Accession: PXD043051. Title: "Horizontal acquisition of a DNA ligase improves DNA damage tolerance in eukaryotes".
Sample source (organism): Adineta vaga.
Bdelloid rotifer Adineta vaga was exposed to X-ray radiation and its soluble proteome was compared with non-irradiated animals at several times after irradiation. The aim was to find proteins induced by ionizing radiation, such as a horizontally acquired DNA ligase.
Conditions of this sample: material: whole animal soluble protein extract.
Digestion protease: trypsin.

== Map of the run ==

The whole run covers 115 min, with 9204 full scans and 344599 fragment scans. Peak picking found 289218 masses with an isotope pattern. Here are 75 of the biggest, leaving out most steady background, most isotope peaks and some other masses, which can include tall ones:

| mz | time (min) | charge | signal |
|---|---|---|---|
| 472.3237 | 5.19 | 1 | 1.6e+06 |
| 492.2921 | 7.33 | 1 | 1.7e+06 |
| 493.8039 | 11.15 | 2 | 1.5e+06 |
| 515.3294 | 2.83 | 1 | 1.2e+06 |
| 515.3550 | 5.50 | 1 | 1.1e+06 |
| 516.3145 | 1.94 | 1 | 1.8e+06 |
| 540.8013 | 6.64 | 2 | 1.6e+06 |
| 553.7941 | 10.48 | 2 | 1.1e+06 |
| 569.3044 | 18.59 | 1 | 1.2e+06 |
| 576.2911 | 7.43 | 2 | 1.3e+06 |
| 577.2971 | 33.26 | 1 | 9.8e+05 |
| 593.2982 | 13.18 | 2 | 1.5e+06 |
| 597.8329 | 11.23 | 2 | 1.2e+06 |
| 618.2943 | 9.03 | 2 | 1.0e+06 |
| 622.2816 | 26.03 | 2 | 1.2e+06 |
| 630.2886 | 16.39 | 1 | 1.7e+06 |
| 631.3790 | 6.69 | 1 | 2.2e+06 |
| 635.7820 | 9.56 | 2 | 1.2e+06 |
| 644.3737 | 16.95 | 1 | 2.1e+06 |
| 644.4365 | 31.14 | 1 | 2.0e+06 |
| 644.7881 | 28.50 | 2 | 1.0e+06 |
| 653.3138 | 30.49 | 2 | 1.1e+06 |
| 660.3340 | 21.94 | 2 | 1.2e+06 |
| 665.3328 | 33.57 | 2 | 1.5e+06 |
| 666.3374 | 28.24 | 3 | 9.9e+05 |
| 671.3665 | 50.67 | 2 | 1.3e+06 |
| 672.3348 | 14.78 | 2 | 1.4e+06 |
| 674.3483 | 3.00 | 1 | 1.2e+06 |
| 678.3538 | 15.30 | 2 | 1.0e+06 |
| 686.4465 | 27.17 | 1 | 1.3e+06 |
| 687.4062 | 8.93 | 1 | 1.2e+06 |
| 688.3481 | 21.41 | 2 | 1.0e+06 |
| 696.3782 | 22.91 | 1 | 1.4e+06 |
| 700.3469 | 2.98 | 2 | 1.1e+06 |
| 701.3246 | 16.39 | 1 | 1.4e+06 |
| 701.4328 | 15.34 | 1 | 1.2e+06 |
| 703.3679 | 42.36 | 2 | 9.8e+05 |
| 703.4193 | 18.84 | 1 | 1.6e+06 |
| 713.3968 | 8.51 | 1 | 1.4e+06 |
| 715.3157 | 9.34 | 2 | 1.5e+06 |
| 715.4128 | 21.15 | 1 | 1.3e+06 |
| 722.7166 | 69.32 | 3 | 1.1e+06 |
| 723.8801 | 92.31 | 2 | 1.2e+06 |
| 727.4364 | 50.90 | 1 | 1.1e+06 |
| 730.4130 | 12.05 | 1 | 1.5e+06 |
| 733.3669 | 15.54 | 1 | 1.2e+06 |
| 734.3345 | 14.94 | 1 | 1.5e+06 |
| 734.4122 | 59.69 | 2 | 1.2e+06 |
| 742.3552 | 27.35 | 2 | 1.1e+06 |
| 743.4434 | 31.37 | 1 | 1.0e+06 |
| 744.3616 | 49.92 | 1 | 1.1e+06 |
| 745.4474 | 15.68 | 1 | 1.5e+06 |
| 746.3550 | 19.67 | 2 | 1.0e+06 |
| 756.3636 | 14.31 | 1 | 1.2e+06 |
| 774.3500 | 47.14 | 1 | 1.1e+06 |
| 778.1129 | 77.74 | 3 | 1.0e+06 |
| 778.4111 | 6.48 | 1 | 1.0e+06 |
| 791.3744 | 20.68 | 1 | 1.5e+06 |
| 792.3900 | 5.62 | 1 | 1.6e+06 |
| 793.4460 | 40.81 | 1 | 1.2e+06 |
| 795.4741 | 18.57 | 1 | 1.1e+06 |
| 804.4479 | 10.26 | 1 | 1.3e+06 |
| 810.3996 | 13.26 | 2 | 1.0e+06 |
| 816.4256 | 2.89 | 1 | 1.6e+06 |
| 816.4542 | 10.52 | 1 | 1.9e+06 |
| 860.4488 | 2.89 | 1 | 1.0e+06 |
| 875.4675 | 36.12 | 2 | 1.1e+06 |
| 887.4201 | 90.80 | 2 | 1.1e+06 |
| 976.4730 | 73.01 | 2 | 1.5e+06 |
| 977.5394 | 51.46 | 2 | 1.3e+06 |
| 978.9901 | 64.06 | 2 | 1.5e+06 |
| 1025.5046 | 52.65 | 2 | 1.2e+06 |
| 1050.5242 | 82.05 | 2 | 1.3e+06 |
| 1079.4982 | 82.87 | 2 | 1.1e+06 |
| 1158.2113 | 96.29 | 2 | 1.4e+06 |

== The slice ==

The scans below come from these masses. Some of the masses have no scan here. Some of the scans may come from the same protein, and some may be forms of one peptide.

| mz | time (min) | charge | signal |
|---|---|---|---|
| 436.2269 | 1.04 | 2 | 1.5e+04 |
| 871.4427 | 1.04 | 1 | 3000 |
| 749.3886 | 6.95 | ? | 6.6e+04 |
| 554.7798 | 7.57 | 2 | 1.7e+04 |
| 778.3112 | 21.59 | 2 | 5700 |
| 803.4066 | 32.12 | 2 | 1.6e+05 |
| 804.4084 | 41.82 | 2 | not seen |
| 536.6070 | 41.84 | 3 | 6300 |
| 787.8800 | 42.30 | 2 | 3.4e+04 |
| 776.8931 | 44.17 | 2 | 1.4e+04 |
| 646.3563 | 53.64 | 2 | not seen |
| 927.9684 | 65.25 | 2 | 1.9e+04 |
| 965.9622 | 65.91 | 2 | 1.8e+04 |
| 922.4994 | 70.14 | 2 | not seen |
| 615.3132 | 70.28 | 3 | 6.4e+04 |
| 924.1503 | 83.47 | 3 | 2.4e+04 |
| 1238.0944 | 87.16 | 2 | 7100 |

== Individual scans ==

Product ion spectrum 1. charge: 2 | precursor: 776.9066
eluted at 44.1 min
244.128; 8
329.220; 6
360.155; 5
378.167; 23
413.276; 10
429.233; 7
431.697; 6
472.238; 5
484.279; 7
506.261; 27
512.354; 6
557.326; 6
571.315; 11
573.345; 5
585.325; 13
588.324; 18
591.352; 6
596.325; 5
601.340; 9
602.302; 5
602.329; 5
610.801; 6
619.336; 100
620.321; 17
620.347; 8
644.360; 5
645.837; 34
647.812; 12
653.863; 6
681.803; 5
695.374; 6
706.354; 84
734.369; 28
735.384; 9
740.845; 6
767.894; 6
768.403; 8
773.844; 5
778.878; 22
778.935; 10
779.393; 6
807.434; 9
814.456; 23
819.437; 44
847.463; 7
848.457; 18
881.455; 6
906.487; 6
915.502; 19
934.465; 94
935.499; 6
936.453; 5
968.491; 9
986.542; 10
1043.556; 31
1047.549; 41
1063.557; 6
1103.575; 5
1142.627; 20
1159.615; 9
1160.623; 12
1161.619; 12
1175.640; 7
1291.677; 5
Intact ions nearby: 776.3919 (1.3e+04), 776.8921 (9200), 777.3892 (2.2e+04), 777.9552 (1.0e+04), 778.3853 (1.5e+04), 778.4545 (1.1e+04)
Peak assignments:
706.354 → y6
819.437 → y7 +I
934.465 → y8 +D
1047.549 → y9 +I
1175.640 → y10 +K
588.324 → y10++
645.837 → y11++ +D
695.374 → y12++ +V
378.167 → b3 +YVD
506.261 → b4 +K
734.369 → b6 +ID
847.463 → b7 +I
602.302 → y5-NH3
360.155 → b3-H2O
601.340 → b5-H2O
767.894 → parent-H2O++
244.128 → int DK
429.233 → int IDIS
472.238 → int DKID
768.403 → parent-H2O++ isotope
Possible identities:
#1 YVDKIDISPYSPR (99%)
Protein: Serine/threonine-protein kinase RIO1 (EDS130_LOCUS14216, A0A813XAW5, Adineta ricciae)

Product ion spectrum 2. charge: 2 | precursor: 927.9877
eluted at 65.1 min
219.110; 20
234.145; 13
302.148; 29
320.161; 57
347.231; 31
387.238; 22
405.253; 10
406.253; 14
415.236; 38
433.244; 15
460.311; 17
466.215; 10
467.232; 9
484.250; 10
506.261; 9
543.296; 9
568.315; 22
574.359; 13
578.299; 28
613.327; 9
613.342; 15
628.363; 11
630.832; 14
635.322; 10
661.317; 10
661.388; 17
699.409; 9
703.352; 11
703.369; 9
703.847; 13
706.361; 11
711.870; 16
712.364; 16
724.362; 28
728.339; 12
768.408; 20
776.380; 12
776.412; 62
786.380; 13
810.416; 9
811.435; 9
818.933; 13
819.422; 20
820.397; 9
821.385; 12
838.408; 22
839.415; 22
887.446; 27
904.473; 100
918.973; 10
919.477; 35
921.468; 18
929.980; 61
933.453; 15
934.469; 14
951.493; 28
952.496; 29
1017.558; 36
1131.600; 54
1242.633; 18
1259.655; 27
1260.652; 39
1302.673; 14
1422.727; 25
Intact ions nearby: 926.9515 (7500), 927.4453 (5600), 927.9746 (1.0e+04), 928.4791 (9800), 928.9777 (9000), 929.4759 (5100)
Peak assignments: none
Possible identities: unassigned

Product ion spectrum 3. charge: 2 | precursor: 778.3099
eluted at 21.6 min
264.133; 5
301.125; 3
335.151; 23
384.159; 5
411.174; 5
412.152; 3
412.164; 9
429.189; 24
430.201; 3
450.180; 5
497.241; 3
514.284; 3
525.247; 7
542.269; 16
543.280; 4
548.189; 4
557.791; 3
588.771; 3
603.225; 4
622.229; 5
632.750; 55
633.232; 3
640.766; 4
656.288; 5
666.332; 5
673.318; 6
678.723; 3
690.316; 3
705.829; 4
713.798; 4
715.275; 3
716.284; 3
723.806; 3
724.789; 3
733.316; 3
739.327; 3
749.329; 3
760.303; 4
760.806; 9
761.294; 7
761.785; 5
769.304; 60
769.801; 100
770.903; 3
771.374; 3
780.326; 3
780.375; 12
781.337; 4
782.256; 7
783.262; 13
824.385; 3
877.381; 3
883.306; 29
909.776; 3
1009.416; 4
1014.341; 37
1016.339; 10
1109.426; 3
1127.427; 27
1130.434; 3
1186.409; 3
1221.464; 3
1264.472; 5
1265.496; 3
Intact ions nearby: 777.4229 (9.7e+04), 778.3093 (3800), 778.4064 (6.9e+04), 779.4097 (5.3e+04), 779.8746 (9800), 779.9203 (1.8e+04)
Peak assignments:
335.151 → y2 +C(+57.02)R
450.180 → y3 +D
622.229 → y5 +GD
782.256 → y6 +C(+57.02)
883.306 → y7 +T
1014.341 → y8 +M
1127.427 → y9 +L
1264.472 → y10 +H
632.750 → y10++
429.189 → b3 +QYH
542.269 → b4 +L
673.318 → b5 +M
1221.464 → b10
1109.426 → y9-H2O
411.174 → b3-H2O
412.164 → b3-NH3
525.247 → b4-NH3
656.288 → b5-NH3
264.133 → a2
769.304 → parent-H2O++
769.801 → parent-NH3++
Possible identities:
#1 QYHLMTC(+57.02)GDDC(+57.02)R (99%)
Protein: EIPR1-like beta-propeller domain-containing protein (EDS130_LOCUS16555, A0A814J2W6, Adineta ricciae)

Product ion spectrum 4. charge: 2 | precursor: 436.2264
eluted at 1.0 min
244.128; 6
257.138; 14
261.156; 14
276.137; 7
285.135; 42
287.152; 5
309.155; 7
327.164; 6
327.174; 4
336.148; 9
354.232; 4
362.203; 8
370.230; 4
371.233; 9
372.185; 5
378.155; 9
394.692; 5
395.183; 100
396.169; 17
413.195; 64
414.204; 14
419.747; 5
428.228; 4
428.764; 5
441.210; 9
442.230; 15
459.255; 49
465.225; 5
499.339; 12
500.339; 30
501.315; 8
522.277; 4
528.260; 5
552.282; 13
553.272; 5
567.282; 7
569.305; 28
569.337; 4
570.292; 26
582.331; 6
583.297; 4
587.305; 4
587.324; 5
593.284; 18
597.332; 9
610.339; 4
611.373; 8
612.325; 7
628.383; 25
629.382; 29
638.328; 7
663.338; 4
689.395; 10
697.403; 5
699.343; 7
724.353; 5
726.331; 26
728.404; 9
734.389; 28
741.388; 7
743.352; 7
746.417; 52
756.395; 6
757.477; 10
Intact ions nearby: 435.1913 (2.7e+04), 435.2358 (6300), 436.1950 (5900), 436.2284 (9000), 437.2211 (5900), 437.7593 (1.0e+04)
Peak assignments:
261.156 → y2 +NK
362.203 → y3 +T
459.255 → y4 +P
587.324 → y5 +Q
734.389 → y6 +F
285.135 → b2 +HF
413.195 → b3 +Q
244.128 → y2-NH3
442.230 → y4-NH3
569.305 → y5-H2O
570.292 → y5-NH3
395.183 → b3-H2O
396.169 → b3-NH3
593.284 → b5-H2O
257.138 → a2
276.137 → int FQ
309.155 → int QPT-H2O
327.164 → int QPT
441.210 → int QPTN
Possible identities:
#1 HFQPTNK (99%)
Protein: Serine/threonine-protein kinase RIO1 (EDS130_LOCUS14216, A0A813XAW5, Adineta ricciae)

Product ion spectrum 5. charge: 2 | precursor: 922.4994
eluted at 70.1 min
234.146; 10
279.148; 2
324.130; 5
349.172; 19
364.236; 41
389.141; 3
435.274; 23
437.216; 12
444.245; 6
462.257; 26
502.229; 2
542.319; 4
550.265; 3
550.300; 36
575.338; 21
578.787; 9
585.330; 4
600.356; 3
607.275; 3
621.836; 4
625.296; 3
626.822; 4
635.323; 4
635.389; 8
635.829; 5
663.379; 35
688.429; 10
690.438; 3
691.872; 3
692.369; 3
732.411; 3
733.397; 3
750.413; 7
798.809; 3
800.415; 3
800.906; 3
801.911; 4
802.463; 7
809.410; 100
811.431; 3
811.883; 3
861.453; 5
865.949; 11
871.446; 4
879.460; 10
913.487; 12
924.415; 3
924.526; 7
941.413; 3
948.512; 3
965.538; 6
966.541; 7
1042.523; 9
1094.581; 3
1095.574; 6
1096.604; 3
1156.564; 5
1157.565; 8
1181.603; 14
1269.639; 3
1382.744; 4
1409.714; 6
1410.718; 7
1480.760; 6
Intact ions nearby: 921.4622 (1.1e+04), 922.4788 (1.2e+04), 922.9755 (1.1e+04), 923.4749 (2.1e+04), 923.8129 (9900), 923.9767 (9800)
Peak assignments: none
Possible identities: no reliable match

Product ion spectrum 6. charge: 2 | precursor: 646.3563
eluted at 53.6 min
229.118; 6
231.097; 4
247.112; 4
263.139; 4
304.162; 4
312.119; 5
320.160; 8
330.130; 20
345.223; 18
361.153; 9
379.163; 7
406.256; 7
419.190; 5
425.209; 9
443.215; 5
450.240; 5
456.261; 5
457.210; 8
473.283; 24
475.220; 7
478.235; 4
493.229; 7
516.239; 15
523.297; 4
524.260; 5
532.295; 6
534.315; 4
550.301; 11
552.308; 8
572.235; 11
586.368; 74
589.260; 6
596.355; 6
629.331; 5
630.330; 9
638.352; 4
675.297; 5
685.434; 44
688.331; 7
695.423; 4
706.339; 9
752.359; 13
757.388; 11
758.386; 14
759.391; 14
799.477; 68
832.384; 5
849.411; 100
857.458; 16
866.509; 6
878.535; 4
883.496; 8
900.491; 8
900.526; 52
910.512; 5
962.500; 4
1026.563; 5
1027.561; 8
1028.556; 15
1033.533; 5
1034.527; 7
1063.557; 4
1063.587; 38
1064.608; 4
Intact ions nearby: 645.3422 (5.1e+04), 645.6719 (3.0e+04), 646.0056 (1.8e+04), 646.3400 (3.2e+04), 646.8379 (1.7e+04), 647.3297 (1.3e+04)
Peak assignments:
345.223 → y3 +GLR
473.283 → y4 +Q
586.368 → y5 +I
685.434 → y6 +V
799.477 → y7 +N
900.526 → y8 +T
1063.587 → y9 +Y
532.295 → y9++
229.118 → b2 +EV
493.229 → b4 +YT
706.339 → b6 +NV
456.261 → y4-NH3
883.496 → y8-NH3
523.297 → y9-H2O++
475.220 → b4-H2O
589.260 → b5-H2O
688.331 → b6-H2O
263.139 → int VY
361.153 → int YTN-H2O
379.163 → int YTN
Possible identities:
#1 EVYTNVIQGLR (99%)
Protein: Uncharacterized protein (QVE165_LOCUS39113, A0A815NL30, Adineta steineri)
Further peaks fit a co-eluting peptide: EEAIPSDFIDR (2+, m/z 646.31): b3 330.130, b4 443.215, y4 550.301, y6 752.359, y7 849.411, y9 1033.533

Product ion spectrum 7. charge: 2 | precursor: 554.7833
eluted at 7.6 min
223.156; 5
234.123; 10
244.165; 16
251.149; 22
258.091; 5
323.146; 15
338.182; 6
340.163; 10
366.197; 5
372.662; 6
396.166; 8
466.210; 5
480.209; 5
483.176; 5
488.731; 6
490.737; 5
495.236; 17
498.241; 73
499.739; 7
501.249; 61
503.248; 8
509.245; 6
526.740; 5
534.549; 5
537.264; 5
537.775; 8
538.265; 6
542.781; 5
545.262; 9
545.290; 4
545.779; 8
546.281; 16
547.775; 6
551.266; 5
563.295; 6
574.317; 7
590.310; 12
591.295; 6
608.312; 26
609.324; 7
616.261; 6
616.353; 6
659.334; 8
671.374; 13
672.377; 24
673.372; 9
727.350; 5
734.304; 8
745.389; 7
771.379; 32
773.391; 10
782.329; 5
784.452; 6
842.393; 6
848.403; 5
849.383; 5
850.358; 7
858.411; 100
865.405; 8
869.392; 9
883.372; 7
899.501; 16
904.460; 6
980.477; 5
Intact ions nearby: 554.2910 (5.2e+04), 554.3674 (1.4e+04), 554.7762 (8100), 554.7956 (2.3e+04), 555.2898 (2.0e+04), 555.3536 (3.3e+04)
Peak assignments:
244.165 → y2 +PK
501.249 → y4 +PC(+57.02)
771.379 → y7 +NGV
858.411 → y8 +S
498.241 → y9++ +H
251.149 → b2 +LH
338.182 → b3 +S
509.245 → b5 +NG
608.312 → b6 +V
223.156 → a2
545.779 → parent-H2O++
258.091 → int PC(+57.02)
Possible identities:
#1 LHSNGVPC(+57.02)PK (99%)
Protein: Serine/threonine-protein kinase RIO1 (EDS130_LOCUS14216, A0A813XAW5, Adineta ricciae)

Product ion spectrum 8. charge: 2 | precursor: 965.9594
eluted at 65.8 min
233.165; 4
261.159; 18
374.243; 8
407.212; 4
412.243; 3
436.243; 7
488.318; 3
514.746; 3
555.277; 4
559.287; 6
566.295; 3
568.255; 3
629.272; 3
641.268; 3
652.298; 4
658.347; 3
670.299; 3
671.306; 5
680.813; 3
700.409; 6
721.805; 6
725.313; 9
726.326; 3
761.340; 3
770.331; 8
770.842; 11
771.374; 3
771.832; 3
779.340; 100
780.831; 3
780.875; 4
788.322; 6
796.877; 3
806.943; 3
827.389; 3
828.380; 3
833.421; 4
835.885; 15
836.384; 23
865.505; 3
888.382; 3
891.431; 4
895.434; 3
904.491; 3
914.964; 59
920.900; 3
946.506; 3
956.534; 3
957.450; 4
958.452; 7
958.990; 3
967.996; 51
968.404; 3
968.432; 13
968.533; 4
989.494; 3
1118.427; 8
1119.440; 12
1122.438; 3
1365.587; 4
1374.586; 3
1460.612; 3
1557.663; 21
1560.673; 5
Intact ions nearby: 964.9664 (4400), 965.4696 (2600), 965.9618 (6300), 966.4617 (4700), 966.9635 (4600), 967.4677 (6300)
Peak assignments:
436.243 → y4
725.313 → y6 +C(+57.02)E
888.382 → y7 +Y
1118.427 → y9 +DD
1460.612 → y12 +QTL
1557.663 → y13 +P
779.340 → y13++
835.885 → y14++ +I
261.159 → b2 +IF
374.243 → b3 +I
700.409 → b6 +PQT
721.805 → y12-H2O++
770.331 → y13-H2O++
770.842 → y13-NH3++
233.165 → a2
957.450 → parent-NH3++
555.277 → int PQTLD
670.299 → int PQTLDD
836.384 → y14++ isotope
Possible identities:
#1 IFIPQTLDDYC(+57.02)ETTSK (99%)
Protein: Serine/threonine-protein kinase RIO1 (EDS130_LOCUS14216, A0A813XAW5, Adineta ricciae)

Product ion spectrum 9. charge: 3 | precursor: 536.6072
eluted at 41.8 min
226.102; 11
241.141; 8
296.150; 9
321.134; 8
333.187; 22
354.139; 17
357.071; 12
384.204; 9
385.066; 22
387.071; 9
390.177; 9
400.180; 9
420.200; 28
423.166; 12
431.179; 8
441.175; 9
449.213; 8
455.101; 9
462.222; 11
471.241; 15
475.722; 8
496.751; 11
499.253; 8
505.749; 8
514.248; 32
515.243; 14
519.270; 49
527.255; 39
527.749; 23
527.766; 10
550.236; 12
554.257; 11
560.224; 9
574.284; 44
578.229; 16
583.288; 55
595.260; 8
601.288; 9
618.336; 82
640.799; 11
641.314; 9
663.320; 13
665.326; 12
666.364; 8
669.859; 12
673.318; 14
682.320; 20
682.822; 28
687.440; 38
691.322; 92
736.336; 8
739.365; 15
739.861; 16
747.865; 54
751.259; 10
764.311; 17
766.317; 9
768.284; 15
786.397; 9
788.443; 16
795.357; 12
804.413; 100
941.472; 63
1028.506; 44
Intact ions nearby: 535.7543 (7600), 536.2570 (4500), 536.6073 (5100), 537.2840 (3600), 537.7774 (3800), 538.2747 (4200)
Peak assignments:
333.187 → y3 +SAR
519.270 → y4 +W
618.336 → y5 +V
941.472 → y7 +HW
471.241 → y7++
1028.506 → y8 +S
583.288 → y9++ +H
640.799 → y10++ +D
691.322 → y11++ +T
747.865 → y12++ +L
505.749 → y8-H2O++
574.284 → y9-H2O++
682.320 → y11-H2O++
786.397 → b7-H2O
354.139 → int TDH
441.175 → int TDHS
682.822 → y11-H2O++ isotope
Possible identities:
#1 ILTDHSHWVWSAR (99%)
Protein: EIPR1-like beta-propeller domain-containing protein (EDS130_LOCUS16555, A0A814J2W6, Adineta ricciae)

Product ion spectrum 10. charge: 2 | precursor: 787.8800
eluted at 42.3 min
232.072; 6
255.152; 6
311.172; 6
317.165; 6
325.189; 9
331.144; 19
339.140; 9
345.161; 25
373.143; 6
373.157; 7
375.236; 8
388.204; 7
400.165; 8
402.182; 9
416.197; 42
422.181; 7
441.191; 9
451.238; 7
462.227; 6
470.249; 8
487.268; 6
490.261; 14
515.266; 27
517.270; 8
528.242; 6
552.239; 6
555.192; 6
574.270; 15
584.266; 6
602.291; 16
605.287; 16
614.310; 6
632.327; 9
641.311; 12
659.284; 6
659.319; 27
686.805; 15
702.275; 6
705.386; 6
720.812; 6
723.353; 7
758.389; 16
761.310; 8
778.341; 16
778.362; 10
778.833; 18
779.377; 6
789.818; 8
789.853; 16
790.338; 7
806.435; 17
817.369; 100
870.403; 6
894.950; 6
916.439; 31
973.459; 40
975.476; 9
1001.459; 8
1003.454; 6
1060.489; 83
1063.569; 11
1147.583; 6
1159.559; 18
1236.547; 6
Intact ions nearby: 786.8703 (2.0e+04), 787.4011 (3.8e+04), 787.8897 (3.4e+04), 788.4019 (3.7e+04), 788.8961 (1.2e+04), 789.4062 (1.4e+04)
Peak assignments:
375.236 → y3 +TVR
490.261 → y4 +D
605.287 → y5 +D
817.369 → y7 +PD
916.439 → y8 +V
973.459 → y9 +G
1060.489 → y10 +S
1159.559 → y11 +V
345.161 → b3 +ALC(+57.02)
416.197 → b4 +A
515.266 → b5 +V
602.291 → b6 +S
659.319 → b7 +G
758.389 → b8 +V
686.805 → y13-H2O++
641.311 → b7-H2O
317.165 → a3
388.204 → a4
487.268 → a5
331.144 → int C(+57.02)AV
Possible identities:
#1 ALC(+57.02)AVSGVPDDDTVR (99%)
Protein: EIPR1-like beta-propeller domain-containing protein (EDS130_LOCUS16555, A0A814J2W6, Adineta ricciae)

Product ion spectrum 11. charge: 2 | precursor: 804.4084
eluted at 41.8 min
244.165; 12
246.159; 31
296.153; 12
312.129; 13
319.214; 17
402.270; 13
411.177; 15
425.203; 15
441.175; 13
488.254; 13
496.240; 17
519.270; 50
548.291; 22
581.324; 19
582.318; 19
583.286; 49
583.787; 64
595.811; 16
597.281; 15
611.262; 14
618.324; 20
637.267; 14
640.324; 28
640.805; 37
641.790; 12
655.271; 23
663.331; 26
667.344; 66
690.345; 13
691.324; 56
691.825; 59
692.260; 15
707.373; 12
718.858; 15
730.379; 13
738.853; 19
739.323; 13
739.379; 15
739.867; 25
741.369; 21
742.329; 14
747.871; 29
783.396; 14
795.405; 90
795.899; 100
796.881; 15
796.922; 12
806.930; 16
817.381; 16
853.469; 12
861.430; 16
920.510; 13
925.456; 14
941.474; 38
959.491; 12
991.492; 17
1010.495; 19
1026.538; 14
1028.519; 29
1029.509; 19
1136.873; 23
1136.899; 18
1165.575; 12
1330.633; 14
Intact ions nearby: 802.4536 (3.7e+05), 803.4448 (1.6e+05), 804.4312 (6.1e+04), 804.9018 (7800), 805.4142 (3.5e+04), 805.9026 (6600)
The same neutral mass as scan 9, in a different charge state and at about the same time. Recurring here: that scan's y4, y5, y7, y8, y9++, y10++, y11++ and y12++.
Peak assignments:
246.159 → y2 +AR
519.270 → y4 +WS
618.324 → y5 +V
941.474 → y7 +HW
1028.519 → y8 +S
1165.575 → y9 +H
583.286 → y9++
640.805 → y10++ +D
691.324 → y11++ +T
747.871 → y12++ +L
667.344 → b6
1010.495 → y8-H2O
738.853 → y12-H2O++
795.405 → parent-H2O++
795.899 → parent-NH3++
411.177 → int SHW
441.175 → int TDHS
583.787 → y9++ isotope
691.825 → y11++ isotope
Possible identities:
#1 ILTDHSHWVWSAR (99%)
Protein: EIPR1-like beta-propeller domain-containing protein (EDS130_LOCUS16555, A0A814J2W6, Adineta ricciae)

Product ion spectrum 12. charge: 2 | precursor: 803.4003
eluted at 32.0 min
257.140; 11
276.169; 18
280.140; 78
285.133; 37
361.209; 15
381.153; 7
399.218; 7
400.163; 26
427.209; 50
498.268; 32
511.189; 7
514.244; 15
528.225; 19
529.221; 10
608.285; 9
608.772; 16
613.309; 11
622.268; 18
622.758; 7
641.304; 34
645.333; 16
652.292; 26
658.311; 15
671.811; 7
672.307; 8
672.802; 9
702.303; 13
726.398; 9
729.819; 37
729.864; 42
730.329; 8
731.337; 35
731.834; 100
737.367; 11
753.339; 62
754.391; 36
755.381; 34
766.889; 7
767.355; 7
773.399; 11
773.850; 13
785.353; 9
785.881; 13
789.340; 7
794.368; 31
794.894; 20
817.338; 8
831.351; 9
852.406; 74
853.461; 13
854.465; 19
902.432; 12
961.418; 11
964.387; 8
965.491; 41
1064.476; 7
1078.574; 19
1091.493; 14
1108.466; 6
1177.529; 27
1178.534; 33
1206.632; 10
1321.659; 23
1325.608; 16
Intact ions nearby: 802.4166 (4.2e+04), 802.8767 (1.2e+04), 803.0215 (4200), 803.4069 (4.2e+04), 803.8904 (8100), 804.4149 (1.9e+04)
Peak assignments:
276.169 → y2 +TR
652.292 → y6
753.339 → y7 +T
852.406 → y8 +V
965.491 → y9 +I
1078.574 → y10 +L
1206.632 → y11 +Q
1321.659 → y12 +D
729.864 → y13++ +H
285.133 → b2 +FH
400.163 → b3 +D
528.225 → b4 +Q
641.304 → b5 +L
754.391 → b6 +I
853.461 → b7 +V
511.189 → b4-NH3
737.367 → b6-NH3
257.140 → a2
613.309 → a5
726.398 → a6
794.894 → parent-NH3++
381.153 → int HDQ
Possible identities:
#1 FHDQLIVTSSSDTR (99%)
Protein: EIPR1-like beta-propeller domain-containing protein (EDS130_LOCUS16555, A0A814J2W6, Adineta ricciae)

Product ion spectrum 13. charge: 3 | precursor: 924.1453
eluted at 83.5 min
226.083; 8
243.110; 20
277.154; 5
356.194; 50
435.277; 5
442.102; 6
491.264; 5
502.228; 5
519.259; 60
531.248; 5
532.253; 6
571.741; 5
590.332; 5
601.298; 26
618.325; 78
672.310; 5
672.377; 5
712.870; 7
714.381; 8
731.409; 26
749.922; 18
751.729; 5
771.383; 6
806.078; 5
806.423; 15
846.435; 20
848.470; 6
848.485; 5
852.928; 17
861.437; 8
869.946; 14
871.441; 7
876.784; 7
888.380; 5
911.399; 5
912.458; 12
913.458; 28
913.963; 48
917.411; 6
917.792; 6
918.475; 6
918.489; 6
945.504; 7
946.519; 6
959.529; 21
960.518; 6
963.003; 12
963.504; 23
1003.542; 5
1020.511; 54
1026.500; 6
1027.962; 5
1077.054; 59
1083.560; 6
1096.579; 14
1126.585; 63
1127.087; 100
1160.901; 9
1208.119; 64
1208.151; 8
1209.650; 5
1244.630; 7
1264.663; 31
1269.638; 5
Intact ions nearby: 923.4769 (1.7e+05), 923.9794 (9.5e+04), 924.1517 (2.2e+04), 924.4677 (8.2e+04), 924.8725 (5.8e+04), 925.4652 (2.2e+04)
Peak assignments:
435.277 → y3 +FLR
959.529 → y8
1096.579 → y9 +H
712.870 → y12++ +EQA
869.946 → y15++ +QSV
913.458 → y16++ +S
963.003 → y17++ +V
1020.511 → y18++ +D
1077.054 → y19++ +I
1126.585 → y20++ +V
1208.119 → y21++ +Y
1264.663 → y22++ +L
243.110 → b2 +NQ
356.194 → b3 +L
519.259 → b4 +Y
618.325 → b5 +V
731.409 → b6 +I
846.435 → b7 +D
945.504 → b8 +V
861.437 → y15-NH3++
226.083 → b2-NH3
502.228 → b4-NH3
601.298 → b5-NH3
714.381 → b6-NH3
491.264 → a4
590.332 → a5
918.475 → parent-NH3+++
277.154 → int LY
913.963 → y16++ isotope
963.504 → y17++ isotope
1127.087 → y20++ isotope
Possible identities:
#1 NQLYVIDVSQSVEQAHPNALEFLR (99%)
Protein: Serine/threonine-protein kinase RIO1 (EDS130_LOCUS14216, A0A813XAW5, Adineta ricciae)

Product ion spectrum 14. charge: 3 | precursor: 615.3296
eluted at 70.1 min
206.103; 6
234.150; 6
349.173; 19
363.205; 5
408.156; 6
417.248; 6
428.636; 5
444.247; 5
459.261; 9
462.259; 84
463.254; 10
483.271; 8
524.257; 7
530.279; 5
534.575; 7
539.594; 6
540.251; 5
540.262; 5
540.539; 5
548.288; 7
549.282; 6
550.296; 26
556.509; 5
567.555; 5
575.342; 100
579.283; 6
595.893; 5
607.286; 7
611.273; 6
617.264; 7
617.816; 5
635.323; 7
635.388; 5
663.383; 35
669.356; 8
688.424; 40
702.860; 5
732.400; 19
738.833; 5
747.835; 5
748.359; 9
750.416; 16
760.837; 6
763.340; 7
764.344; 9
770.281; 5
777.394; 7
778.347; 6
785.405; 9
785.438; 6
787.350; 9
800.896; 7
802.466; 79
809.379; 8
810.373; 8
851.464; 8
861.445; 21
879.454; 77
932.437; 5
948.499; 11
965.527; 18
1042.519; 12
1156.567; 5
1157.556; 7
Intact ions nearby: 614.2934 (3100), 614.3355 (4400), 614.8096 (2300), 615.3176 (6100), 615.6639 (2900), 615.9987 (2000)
Peak assignments: none
Possible identities: unassigned

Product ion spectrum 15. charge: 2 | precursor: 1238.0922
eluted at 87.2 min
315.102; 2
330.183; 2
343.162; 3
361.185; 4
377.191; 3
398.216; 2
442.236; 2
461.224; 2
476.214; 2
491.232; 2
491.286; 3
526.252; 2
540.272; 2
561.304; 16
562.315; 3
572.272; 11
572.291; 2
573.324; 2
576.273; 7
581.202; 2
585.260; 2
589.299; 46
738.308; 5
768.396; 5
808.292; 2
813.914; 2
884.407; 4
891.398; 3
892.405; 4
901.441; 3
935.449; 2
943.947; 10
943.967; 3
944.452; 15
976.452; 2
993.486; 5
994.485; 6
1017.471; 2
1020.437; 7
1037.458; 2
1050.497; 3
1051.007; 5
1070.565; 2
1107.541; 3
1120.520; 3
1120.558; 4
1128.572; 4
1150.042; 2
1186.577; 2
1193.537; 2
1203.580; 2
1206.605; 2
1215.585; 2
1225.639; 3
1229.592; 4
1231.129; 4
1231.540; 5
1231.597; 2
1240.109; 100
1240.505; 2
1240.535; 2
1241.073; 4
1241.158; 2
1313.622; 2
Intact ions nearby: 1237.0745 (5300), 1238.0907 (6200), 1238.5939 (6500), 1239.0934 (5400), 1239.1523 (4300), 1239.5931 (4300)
Peak assignments:
361.185 → y3 +GER
576.273 → y5 +TN
891.398 → y7 +WE
1020.437 → y8 +E
943.947 → y16++
993.486 → y17++ +V
1050.497 → y18++ +N
589.299 → b5
901.441 → b8 +PNT
1128.572 → b10 +NI
935.449 → y16-NH3++
572.272 → b5-NH3
884.407 → b8-NH3
561.304 → a5
1229.592 → parent-NH3++
343.162 → int DLN
944.452 → y16++ isotope
1051.007 → y18++ isotope
Possible identities:
#1 FDLNVPNTNIIDVEWETNGER (90%)
Protein: EIPR1-like beta-propeller domain-containing protein (EDS130_LOCUS16555, A0A814J2W6, Adineta ricciae)

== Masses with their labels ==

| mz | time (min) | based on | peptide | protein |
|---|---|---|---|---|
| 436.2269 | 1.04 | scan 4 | HFQPTNK | Serine/threonine-protein kinase RIO1 (A0A813XAW5) |
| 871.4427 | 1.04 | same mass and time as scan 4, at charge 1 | HFQPTNK | Serine/threonine-protein kinase RIO1 (A0A813XAW5) |
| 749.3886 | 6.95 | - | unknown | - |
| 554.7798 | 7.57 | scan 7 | LHSNGVPC(+57.02)PK | Serine/threonine-protein kinase RIO1 (A0A813XAW5) |
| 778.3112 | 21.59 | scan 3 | QYHLMTC(+57.02)GDDC(+57.02)R | EIPR1-like beta-propeller domain-containing protein (A0A814J2W6) |
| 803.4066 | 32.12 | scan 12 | FHDQLIVTSSSDTR | EIPR1-like beta-propeller domain-containing protein (A0A814J2W6) |
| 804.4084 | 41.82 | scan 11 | ILTDHSHWVWSAR | EIPR1-like beta-propeller domain-containing protein (A0A814J2W6) |
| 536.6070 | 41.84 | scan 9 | ILTDHSHWVWSAR | EIPR1-like beta-propeller domain-containing protein (A0A814J2W6) |
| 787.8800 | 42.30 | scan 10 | ALC(+57.02)AVSGVPDDDTVR | EIPR1-like beta-propeller domain-containing protein (A0A814J2W6) |
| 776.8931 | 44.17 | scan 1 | YVDKIDISPYSPR | Serine/threonine-protein kinase RIO1 (A0A813XAW5) |
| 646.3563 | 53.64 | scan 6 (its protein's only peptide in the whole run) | EVYTNVIQGLR | Uncharacterized protein (A0A815NL30) (rests on one peptide) |
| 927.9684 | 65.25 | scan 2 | unknown | - |
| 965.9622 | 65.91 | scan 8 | IFIPQTLDDYC(+57.02)ETTSK | Serine/threonine-protein kinase RIO1 (A0A813XAW5) |
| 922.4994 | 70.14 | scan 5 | unknown | - |
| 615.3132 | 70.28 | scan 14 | unknown | - |
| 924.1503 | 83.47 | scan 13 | NQLYVIDVSQSVEQAHPNALEFLR | Serine/threonine-protein kinase RIO1 (A0A813XAW5) |
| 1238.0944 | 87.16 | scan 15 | FDLNVPNTNIIDVEWETNGER | EIPR1-like beta-propeller domain-containing protein (A0A814J2W6) |

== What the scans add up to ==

- Scans 1, 4, 7, 8 and 13: 5 peptides of Serine/threonine-protein kinase RIO1 (EDS130_LOCUS14216, A0A813XAW5, Adineta ricciae). These scans cover residues 45-51, 56-68, 187-196, 267-290 and 360-375 of its 491 residues.
- Scans 3, 9, 10, 11, 12 and 15: 5 peptides of EIPR1-like beta-propeller domain-containing protein (EDS130_LOCUS16555, A0A814J2W6, Adineta ricciae). These scans cover residues 19-33, 134-154, 246-257, 272-284 and 288-301 of its 389 residues.